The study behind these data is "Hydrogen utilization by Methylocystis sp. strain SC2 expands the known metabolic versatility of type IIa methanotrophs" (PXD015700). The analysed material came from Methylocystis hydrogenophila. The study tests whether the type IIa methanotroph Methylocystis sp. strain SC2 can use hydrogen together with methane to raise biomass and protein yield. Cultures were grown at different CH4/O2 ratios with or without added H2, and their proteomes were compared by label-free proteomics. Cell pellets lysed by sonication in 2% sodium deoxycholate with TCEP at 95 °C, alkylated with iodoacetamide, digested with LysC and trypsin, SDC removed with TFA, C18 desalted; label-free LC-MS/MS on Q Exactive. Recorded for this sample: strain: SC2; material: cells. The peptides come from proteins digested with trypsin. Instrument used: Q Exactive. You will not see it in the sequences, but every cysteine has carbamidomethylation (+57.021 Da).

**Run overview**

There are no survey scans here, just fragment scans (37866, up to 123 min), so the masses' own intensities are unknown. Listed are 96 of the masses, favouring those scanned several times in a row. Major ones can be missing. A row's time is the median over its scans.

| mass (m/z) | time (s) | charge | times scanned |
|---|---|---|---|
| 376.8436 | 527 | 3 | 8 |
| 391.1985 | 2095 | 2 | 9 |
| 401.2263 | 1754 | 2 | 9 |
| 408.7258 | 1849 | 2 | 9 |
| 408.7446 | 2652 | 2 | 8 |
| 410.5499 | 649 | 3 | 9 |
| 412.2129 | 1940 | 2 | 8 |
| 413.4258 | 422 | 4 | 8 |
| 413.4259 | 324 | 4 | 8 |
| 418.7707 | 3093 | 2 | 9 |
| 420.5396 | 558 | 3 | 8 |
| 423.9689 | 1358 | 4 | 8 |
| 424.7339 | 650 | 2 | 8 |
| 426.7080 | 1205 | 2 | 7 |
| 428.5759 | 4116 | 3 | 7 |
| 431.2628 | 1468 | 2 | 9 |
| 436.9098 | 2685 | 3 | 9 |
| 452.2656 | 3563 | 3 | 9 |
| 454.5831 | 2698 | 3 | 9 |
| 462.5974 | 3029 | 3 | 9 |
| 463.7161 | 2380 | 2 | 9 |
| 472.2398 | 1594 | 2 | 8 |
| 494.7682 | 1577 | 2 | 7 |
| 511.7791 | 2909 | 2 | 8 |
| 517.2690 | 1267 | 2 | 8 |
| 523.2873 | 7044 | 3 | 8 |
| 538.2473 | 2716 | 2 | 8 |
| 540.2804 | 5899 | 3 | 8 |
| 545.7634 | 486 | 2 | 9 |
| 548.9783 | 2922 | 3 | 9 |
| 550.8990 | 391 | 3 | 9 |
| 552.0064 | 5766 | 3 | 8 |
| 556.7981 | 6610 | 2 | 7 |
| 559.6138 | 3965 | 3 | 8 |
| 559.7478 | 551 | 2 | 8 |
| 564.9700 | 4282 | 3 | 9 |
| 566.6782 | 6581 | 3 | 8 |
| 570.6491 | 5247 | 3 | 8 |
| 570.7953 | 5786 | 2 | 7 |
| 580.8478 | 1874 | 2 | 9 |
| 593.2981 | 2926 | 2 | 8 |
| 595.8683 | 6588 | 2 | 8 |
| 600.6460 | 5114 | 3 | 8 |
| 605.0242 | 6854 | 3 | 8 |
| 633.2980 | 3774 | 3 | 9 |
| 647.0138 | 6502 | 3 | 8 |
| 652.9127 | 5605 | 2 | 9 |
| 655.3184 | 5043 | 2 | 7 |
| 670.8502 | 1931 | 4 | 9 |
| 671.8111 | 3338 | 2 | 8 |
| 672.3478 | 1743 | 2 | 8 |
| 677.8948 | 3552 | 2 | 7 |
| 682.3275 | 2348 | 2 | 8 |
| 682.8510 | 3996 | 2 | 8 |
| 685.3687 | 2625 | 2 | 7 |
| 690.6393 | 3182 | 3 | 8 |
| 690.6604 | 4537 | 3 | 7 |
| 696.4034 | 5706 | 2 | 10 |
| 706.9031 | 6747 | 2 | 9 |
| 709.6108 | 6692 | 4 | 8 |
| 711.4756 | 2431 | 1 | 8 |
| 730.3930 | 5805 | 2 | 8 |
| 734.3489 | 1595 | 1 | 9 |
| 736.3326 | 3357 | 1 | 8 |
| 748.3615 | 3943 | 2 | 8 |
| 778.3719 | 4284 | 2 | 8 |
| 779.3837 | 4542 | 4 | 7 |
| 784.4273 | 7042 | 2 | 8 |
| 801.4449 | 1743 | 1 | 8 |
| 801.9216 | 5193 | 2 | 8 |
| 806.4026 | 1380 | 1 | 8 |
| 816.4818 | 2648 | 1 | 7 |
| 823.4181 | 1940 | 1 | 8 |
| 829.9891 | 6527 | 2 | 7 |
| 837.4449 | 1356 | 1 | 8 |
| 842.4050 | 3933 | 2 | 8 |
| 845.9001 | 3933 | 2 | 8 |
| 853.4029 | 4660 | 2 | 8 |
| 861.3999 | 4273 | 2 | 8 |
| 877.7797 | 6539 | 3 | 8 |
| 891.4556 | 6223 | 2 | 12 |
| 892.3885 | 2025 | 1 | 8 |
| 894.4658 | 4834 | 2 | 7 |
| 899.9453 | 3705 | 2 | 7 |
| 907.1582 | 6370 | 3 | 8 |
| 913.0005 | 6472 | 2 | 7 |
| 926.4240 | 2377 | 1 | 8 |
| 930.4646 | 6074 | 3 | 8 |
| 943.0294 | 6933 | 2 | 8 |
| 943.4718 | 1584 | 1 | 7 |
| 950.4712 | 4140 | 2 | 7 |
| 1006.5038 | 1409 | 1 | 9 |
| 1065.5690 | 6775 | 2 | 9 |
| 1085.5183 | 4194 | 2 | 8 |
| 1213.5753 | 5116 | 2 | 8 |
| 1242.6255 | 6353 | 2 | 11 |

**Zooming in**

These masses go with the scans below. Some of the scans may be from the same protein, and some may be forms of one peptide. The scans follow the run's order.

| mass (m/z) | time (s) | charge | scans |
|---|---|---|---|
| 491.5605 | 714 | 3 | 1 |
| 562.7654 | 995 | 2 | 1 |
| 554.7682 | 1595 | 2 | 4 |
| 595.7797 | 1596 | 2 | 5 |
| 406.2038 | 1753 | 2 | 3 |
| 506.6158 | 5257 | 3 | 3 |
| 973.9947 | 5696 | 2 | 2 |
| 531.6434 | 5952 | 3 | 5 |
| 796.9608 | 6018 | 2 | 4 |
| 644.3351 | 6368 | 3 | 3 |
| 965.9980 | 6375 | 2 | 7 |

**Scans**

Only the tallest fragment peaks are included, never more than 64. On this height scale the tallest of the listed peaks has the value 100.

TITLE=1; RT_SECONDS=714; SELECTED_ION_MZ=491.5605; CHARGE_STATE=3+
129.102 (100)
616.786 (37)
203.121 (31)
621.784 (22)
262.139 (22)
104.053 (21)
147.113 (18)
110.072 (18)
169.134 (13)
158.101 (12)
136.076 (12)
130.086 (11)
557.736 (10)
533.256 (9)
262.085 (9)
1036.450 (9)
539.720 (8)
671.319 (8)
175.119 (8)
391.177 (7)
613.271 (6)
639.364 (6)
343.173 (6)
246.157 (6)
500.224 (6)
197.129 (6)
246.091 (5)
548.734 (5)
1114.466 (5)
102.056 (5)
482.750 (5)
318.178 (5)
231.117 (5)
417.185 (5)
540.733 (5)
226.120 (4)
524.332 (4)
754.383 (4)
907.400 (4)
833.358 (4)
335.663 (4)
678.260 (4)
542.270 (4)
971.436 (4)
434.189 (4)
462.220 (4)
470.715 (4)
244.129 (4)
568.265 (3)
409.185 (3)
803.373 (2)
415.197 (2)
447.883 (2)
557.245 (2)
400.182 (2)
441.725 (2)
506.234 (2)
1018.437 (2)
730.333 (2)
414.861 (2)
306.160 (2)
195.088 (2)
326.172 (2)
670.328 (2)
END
Possible peptides:
- MVKDAEEHAAEDK (confident)
Source protein: Chaperone protein DnaK (dnaK, A0ABX6EHL0, Methylocystis rosea)
Peaks accounted for:
102.06  imm. E
104.05  imm. M
110.07  imm. H
129.10  y1-H2O
130.09  y1-NH3
147.11  y1
203.12  a2
231.12  b2
244.13  y2-H2O
262.14  y2
335.66  y6++
391.18  y3
400.18  y7++
409.19  internal EHAA
414.86  y11+++
415.20  y11+++ isotope
447.88  y12+++
462.22  y4
470.72  b8++
500.22  y9++
506.23  b9++
533.26  y5
548.73  y10-H2O++
557.74  y10++
613.27  y11-NH3++
621.78  y11++
671.32  y12++
803.37  b7
1114.47  y10

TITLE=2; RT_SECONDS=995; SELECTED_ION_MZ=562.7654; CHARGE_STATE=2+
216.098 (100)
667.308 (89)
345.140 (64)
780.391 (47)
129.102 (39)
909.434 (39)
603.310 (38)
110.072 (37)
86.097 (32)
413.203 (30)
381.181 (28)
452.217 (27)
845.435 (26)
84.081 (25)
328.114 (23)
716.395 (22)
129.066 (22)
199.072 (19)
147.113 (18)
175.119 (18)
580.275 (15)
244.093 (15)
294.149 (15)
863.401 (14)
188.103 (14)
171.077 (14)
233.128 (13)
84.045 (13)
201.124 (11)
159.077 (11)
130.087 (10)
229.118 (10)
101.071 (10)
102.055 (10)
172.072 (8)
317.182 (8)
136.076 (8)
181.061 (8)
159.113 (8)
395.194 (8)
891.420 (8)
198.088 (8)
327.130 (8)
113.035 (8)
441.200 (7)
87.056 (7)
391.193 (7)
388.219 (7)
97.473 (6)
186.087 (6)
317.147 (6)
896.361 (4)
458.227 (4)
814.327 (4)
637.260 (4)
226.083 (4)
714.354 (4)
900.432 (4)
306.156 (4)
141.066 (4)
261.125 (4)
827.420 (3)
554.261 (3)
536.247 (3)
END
Possible peptides:
- TNELSQASM[Oxidation]K (confident)
Source protein: Chaperone protein DnaK (dnaK, A0ABX6EHL0, Methylocystis rosea)
Peaks accounted for:
84.05  imm. E-H2O
84.08  imm. K-NH3
86.10  imm. L/I
87.06  imm. N
101.07  imm. Q
102.06  imm. E
129.10  y1-H2O
130.09  y1-NH3
141.07  internal AS-H2O
147.11  y1
159.08  internal AS
188.10  a2
198.09  b2-H2O
199.07  b2-NH3
201.12  internal LS
216.10  b2
226.08  internal NE-H2O
244.09  internal NE
294.15  y2
317.15  a3
317.18  y3-CH4SO
327.13  b3-H2O
328.11  b3-NH3
345.14  b3
381.18  y3
388.22  y4-CH4SO
441.20  b4-NH3
452.22  y4
458.23  b4
580.28  y5
603.31  y6-CH4SO
667.31  y6
716.40  y7-CH4SO
780.39  y7
845.44  y8-CH4SO
891.42  y8-H2O
909.43  y8

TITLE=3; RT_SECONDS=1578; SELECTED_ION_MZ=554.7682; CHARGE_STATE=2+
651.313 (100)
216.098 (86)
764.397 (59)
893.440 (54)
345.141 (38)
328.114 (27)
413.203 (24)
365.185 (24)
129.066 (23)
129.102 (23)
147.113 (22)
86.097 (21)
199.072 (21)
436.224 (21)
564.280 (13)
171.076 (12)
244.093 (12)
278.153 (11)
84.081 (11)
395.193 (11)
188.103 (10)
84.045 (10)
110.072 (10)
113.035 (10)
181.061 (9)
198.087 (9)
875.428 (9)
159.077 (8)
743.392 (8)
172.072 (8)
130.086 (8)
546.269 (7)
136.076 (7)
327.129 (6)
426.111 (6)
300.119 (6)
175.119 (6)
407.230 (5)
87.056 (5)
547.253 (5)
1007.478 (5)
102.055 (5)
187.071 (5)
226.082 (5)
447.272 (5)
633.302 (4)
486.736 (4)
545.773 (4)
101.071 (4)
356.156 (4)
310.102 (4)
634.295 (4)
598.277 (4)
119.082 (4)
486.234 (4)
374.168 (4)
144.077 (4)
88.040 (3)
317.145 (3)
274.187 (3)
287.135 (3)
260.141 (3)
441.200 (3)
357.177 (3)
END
Relative to scan 2, this peptide measures about 15.99 Da lighter. Recurring here: that scan's b2, b3 and y1. Shifted by that mass: that scan's y2 to 278.15, y3 to 365.19, y4 to 436.22, y5 to 564.28, y6 to 651.31.
Possible peptides:
- TNELSQASMK (confident)
Source protein: Chaperone protein DnaK (dnaK, A0ABX6EHL0, Methylocystis rosea)
Peaks accounted for:
84.05  imm. E-H2O
84.08  imm. K-NH3
86.10  imm. L/I
87.06  imm. N
101.07  imm. Q
102.06  imm. E
129.10  y1-H2O
130.09  y1-NH3
147.11  y1
159.08  internal AS
188.10  a2
198.09  b2-H2O
199.07  b2-NH3
216.10  b2
226.08  internal NE-H2O
244.09  internal NE
260.14  y2-H2O
278.15  y2
287.14  internal SQA
317.15  a3
327.13  b3-H2O
328.11  b3-NH3
345.14  b3
357.18  internal NEL
365.19  y3
374.17  internal SQAS
436.22  y4
441.20  b4-NH3
546.27  y5-H2O
547.25  y5-NH3
564.28  y5
633.30  y6-H2O
651.31  y6
764.40  y7
875.43  y8-H2O
893.44  y8
1007.48  y9

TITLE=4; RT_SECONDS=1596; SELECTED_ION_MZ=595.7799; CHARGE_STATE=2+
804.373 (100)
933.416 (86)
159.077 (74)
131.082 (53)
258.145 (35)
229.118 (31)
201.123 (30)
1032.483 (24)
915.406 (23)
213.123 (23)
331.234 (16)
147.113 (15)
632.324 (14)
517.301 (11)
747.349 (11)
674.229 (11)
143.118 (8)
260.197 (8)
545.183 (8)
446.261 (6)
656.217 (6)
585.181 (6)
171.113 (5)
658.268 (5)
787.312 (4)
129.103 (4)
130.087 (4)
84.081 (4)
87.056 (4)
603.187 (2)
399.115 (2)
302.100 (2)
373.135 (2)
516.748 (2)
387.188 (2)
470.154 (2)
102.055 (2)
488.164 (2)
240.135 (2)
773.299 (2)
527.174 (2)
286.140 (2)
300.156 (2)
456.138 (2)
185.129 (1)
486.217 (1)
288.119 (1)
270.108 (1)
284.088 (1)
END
Possible peptides:
- SAVEGDDADAIK (confident)
Source protein: Chaperone protein DnaK (dnaK, A0ABX6EHL0, Methylocystis rosea)
Peaks accounted for:
84.08  imm. K-NH3
102.06  imm. E
129.10  y1-H2O
130.09  y1-NH3
131.08  a2
143.12  internal AV-CO
147.11  y1
159.08  b2
171.11  internal AV
185.13  internal AI
201.12  internal VE-CO
229.12  internal VE
240.14  b3-H2O
258.15  b3
260.20  y2
284.09  internal EGD-H2O
286.14  internal VEG
300.16  internal AVE
302.10  internal EGD
331.23  y3
373.14  internal DADA
387.19  b4
446.26  y4
516.75  y10++
517.30  y5
632.32  y6
747.35  y7
804.37  y8
915.41  y9-H2O
933.42  y9
1032.48  y10

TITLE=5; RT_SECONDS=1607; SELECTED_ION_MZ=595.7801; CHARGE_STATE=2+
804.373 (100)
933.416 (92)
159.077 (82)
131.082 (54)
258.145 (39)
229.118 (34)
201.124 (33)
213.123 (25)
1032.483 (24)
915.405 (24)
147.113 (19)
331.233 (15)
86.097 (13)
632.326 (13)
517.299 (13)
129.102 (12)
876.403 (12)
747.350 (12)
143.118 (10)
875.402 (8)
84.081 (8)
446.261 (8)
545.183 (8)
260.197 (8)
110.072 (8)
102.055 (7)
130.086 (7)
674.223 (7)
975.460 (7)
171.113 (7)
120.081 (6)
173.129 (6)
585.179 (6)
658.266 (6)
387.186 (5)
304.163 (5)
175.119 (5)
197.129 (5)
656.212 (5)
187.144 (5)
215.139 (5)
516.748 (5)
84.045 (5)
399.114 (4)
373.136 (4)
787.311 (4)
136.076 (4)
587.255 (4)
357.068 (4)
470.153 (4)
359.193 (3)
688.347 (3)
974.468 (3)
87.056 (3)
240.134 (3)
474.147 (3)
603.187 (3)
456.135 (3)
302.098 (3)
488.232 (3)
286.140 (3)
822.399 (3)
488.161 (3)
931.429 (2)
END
The same precursor as scan 4 and at about the same time. The peaks in common include scan 4's y4, y5, y6, y7, y8, y9, y10 and y10++.
Possible peptides:
- SAVEGDDADAIK (confident)
Source protein: Chaperone protein DnaK (dnaK, A0ABX6EHL0, Methylocystis rosea)
Peaks accounted for:
84.05  imm. E-H2O
84.08  imm. K-NH3
86.10  imm. L/I
102.06  imm. E
129.10  y1-H2O
130.09  y1-NH3
131.08  a2
143.12  internal AV-CO
147.11  y1
159.08  b2
171.11  internal AV
201.12  internal VE-CO
229.12  internal VE
240.13  b3-H2O
258.15  b3
260.20  y2
286.14  internal VEG
302.10  internal EGD
331.23  y3
359.19  a4
373.14  internal DADA
387.19  b4
446.26  y4
516.75  y10++
517.30  y5
632.33  y6
747.35  y7
804.37  y8
915.41  y9-H2O
933.42  y9
1032.48  y10

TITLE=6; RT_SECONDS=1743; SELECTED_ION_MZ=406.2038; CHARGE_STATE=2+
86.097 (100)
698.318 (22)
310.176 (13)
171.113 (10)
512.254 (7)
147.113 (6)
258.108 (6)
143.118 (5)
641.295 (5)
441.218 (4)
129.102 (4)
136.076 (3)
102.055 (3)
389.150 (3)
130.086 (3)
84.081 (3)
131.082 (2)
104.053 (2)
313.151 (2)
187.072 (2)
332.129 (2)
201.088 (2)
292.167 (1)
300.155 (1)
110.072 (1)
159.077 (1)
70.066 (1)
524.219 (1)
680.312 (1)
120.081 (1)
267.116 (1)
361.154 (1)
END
Possible peptides:
- LGEAMYK (confident)
Source protein: Chaperone protein DnaK (dnaK, A0ABX6EHL0, Methylocystis rosea)
Peaks accounted for:
84.08  imm. K-NH3
86.10  imm. L/I
102.06  imm. E
104.05  imm. M
129.10  y1-H2O
130.09  y1-NH3
136.08  imm. Y
143.12  a2
147.11  y1
159.08  internal GE-CO
171.11  b2
187.07  internal GE
201.09  internal EA
258.11  internal GEA
292.17  y2-H2O
300.16  b3
310.18  y2
332.13  internal EAM
389.15  internal GEAM
441.22  y3
512.25  y4
641.30  y5
680.31  y6-H2O
698.32  y6

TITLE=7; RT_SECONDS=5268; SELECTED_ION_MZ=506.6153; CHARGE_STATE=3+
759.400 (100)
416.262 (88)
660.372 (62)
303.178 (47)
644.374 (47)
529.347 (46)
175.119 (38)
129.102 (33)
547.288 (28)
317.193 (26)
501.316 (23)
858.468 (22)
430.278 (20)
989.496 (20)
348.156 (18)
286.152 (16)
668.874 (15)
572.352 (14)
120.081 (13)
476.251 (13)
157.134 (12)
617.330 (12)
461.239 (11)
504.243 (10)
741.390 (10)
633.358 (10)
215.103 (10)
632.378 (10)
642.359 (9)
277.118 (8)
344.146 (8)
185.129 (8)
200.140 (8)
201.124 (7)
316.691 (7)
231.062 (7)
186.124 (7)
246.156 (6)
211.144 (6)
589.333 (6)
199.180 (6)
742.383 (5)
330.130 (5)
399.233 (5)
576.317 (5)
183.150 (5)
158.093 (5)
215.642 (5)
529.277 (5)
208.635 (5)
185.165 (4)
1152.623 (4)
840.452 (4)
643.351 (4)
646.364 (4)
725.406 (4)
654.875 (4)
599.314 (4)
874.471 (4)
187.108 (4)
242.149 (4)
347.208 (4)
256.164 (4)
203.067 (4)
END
Possible peptides:
- AKFEALVDDLIQR (confident)
Source protein: Chaperone protein DnaK (dnaK, A0ABX6EHL0, Methylocystis rosea)
Peaks accounted for:
120.08  imm. F
157.13  internal AL-CO
158.09  y1-NH3
175.12  y1
185.13  internal AL
187.11  internal VD-CO
200.14  b2
203.07  internal DD-CO
208.64  y3++
215.10  internal VD
231.06  internal DD
242.15  internal IQ
277.12  internal FE
286.15  y2-NH3
303.18  y2
330.13  internal VDD
344.15  internal DDL
347.21  b3
348.16  internal FEA
399.23  y3-NH3
416.26  y3
461.24  internal FEAL
476.25  b4
529.28  b5-H2O
529.35  y4
547.29  b5
632.38  a6
642.36  b6-H2O
643.35  b6-NH3
644.37  y5
660.37  b6
741.39  y6-H2O
759.40  y6
840.45  y7-H2O
858.47  y7
874.47  b8
989.50  b9

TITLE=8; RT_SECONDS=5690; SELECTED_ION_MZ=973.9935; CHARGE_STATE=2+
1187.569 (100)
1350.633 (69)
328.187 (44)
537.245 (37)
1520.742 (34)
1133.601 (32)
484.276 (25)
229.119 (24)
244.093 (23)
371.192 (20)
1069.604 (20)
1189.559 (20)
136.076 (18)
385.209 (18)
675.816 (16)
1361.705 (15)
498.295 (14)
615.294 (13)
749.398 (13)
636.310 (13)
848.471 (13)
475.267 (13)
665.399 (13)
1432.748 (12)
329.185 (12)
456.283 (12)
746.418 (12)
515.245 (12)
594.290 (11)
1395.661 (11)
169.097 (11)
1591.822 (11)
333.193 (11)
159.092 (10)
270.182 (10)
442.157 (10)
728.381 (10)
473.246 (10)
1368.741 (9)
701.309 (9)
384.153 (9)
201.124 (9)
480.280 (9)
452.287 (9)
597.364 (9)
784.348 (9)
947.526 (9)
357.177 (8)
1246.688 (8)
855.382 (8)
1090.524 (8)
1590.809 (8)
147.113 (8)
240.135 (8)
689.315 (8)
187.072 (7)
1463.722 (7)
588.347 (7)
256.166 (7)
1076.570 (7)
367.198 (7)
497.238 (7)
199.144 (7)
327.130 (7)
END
Possible peptides:
- DAGLSAADIGEVVLVGGM[Oxidation]TR (confident)
Source protein: Chaperone protein DnaK (dnaK, A0ABX6EHL0, Methylocystis rosea)
Peaks accounted for:
187.07  b2
244.09  b3
270.18  internal LVG
328.19  internal EVV
357.18  b4
371.19  internal AADI
385.21  internal GEVV
473.25  y5-CH4SO
497.24  b6-H2O
515.25  b6
537.25  y5
636.31  y6
701.31  b8
749.40  y7
848.47  y8
947.53  y9
1069.60  y11-CH4SO
1076.57  y10
1133.60  y11
1246.69  y12
1361.71  y13
1368.74  y14-CH4SO
1432.75  y14
1590.81  y16
1591.82  y16 isotope

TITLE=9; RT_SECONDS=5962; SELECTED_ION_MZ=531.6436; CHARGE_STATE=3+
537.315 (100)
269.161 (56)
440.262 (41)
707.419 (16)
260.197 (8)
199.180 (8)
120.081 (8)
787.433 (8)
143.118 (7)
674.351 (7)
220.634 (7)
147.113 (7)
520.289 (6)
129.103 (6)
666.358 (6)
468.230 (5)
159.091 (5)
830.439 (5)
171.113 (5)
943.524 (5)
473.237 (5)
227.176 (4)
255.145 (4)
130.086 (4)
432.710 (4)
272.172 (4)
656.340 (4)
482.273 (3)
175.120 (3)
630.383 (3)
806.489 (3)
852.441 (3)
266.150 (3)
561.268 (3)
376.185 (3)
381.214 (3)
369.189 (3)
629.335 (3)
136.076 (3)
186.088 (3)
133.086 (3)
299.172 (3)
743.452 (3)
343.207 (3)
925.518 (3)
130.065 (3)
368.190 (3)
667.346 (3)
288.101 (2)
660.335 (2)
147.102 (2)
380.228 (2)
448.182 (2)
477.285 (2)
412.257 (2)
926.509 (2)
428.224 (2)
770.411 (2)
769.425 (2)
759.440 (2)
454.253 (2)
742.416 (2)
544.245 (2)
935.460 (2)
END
Possible peptides:
- LLGQFDLVGIPPAPR (probable)
- LLGQFDLVGLPPAPR (unlikely)
Mass alone cannot separate the I and L versions.
Source protein: Chaperone protein DnaK (dnaK, A0ABX6EHL0, Methylocystis rosea)
Peaks accounted for, assuming the first:
120.08  imm. F
143.12  internal LG-CO
171.11  internal LG
175.12  y1
186.09  internal GQ
199.18  a2
220.63  y4++
227.18  b2
255.15  y2-NH3
266.15  internal PPA
269.16  y5++
272.17  y2
299.17  internal LGQ
343.21  y3
376.19  internal FDL
412.26  b4
440.26  y4
448.18  internal GQFD
520.29  y5-NH3
537.32  y5
656.34  b6-H2O
674.35  b6
707.42  y7
759.44  a7
769.43  b7-H2O
770.41  b7-NH3
787.43  b7
806.49  y8
925.52  b9-H2O
943.52  b9

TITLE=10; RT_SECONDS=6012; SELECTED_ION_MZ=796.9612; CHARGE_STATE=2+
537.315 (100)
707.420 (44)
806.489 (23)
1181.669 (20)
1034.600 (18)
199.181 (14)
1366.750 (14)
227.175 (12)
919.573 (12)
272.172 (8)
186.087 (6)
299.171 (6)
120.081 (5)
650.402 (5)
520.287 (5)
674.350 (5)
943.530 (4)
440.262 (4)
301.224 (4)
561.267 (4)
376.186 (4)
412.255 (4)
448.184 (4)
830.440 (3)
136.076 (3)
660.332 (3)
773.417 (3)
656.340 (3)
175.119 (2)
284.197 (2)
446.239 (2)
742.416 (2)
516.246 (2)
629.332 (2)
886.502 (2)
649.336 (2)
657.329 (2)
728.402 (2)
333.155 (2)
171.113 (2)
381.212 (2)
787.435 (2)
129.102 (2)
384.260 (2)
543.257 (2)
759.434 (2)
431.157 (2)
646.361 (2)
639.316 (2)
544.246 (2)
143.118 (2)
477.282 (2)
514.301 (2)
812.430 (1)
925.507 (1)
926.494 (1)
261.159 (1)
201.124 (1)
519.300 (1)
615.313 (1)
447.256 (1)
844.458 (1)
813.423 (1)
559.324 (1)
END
Same neutral mass as scan 9, at another charge. The peaks in common include that scan's b7, b9, y1, y2, y4, y5, y7 and y8.
Possible peptides:
- LLGQFDLVGIPPAPR (probable)
- LLGQFDLVGLPPAPR (unlikely)
Mass alone cannot separate the I and L versions.
Source protein: Chaperone protein DnaK (dnaK, A0ABX6EHL0, Methylocystis rosea)
Peaks accounted for, assuming the first:
120.08  imm. F
143.12  internal LG-CO
171.11  internal LG
175.12  y1
186.09  internal GQ
199.18  a2
227.18  b2
272.17  y2
284.20  b3
299.17  internal LGQ
333.16  internal GQF
376.19  internal FDL
384.26  a4
412.26  b4
440.26  y4
446.24  internal LGQF
448.18  internal GQFD
520.29  y5-NH3
537.32  y5
559.32  b5
646.36  y12-H2O++
650.40  y6
656.34  b6-H2O
657.33  b6-NH3
674.35  b6
707.42  y7
787.44  b7
806.49  y8
886.50  b8
919.57  y9
925.51  b9-H2O
926.49  b9-NH3
943.53  b9
1034.60  y10
1181.67  y11
1366.75  y13

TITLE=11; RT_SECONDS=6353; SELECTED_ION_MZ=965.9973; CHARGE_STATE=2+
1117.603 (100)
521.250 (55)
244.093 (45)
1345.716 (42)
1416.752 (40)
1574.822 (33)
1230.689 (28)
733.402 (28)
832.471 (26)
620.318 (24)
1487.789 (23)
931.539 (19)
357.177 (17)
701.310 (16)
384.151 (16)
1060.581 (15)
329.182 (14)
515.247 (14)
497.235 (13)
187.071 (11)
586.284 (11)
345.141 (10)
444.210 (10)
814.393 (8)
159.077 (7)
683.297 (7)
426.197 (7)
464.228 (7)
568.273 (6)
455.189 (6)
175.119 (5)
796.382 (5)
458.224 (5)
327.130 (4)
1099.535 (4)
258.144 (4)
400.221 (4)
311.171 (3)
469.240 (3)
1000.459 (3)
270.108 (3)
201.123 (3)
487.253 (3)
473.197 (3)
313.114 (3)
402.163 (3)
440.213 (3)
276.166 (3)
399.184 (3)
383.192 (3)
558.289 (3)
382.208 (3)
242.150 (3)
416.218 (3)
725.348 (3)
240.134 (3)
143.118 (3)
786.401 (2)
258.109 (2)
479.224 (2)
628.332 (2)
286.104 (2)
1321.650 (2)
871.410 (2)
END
Against scan 8, the neutral mass is about 15.99 Da lighter. Shared peaks include that scan's b2, b3, b4, b6 and b8. Shifted by that mass: scan 8's y5 to 521.25, y6 to 620.32, y7 to 733.40, y8 to 832.47, y9 to 931.54.
Possible peptides:
- DAGLSAADIGEVVLVGGMTR (confident)
Source protein: Chaperone protein DnaK (dnaK, A0ABX6EHL0, Methylocystis rosea)
Peaks accounted for:
159.08  a2
175.12  y1
187.07  b2
201.12  internal LS
240.13  internal GLS-H2O
242.15  internal AGL
244.09  b3
258.11  internal AAD
258.14  internal GLS
276.17  y2
329.18  a4
345.14  internal SAAD
357.18  b4
426.20  b5-H2O
444.21  b5
464.23  y4
487.25  a6
497.24  b6-H2O
515.25  b6
521.25  y5
558.29  a7
568.27  b7-H2O
586.28  b7
620.32  y6
683.30  b8-H2O
701.31  b8
733.40  y7
786.40  a9
796.38  b9-H2O
814.39  b9
832.47  y8
871.41  b10
931.54  y9
1000.46  b11
1060.58  y10
1099.54  b12
1117.60  y11
1230.69  y12
1345.72  y13
1416.75  y14
1487.79  y15
1574.82  y16

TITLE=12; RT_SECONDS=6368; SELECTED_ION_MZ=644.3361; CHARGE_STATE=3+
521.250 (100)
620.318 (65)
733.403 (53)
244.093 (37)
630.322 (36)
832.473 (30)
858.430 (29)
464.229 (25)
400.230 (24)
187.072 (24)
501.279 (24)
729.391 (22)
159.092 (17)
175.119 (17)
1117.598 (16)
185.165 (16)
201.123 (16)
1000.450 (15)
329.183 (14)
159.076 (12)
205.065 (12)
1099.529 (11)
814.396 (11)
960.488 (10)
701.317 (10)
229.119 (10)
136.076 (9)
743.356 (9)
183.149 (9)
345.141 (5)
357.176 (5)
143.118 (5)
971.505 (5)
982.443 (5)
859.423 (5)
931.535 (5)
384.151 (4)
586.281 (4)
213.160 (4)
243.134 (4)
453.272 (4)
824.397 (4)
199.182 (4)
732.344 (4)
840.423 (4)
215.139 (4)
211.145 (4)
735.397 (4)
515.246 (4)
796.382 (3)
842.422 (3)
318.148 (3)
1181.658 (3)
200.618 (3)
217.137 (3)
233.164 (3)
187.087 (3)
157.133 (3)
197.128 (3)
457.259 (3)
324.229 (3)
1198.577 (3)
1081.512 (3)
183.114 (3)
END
Same neutral mass as scan 11, in a different charge state and at about the same time. Recurring here: that scan's y1, y4, y5, y6, y7, y8, y9 and y11.
Possible peptides:
- DAGLSAADIGEVVLVGGMTR (confident)
Source protein: Chaperone protein DnaK (dnaK, A0ABX6EHL0, Methylocystis rosea)
Peaks accounted for:
159.08  a2
175.12  y1
183.11  internal LS-H2O
185.17  internal VL-CO
187.07  b2
201.12  internal LS
213.16  internal VL
229.12  internal DI
244.09  b3
329.18  a4
345.14  internal SAAD
357.18  b4
464.23  y4
515.25  b6
521.25  y5
586.28  b7
620.32  y6
701.32  b8
733.40  y7
735.40  y15-H2O++
796.38  b9-H2O
814.40  b9
832.47  y8
931.54  y9
982.44  b11-H2O
1000.45  b11
1081.51  b12-H2O
1099.53  b12
1117.60  y11
1198.58  b13

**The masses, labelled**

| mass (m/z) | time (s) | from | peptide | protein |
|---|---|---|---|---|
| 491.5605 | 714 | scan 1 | MVKDAEEHAAEDK | dnaK |
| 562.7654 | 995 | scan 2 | TNELSQASM[Oxidation]K | dnaK |
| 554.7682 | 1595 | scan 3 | TNELSQASMK | dnaK |
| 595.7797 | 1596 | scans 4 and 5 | SAVEGDDADAIK | dnaK |
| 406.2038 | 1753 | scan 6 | LGEAMYK | dnaK |
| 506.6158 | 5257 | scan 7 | AKFEALVDDLIQR | dnaK |
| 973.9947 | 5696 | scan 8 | DAGLSAADIGEVVLVGGM[Oxidation]TR | dnaK |
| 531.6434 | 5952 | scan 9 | LLGQFDLVGIPPAPR | dnaK |
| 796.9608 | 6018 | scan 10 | LLGQFDLVGIPPAPR | dnaK |
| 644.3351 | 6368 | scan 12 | DAGLSAADIGEVVLVGGMTR | dnaK |
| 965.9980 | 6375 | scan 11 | DAGLSAADIGEVVLVGGMTR | dnaK |

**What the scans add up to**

- Scans 1, 2, 3, 4, 5, 6, 7, 8, 9, 10, 11 and 12: 7 peptides of Chaperone protein DnaK (dnaK, A0ABX6EHL0, Methylocystis rosea). These scans cover residues 298-310, 321-340, 448-462, 510-522, 569-580 and 583-599 of its 632 residues.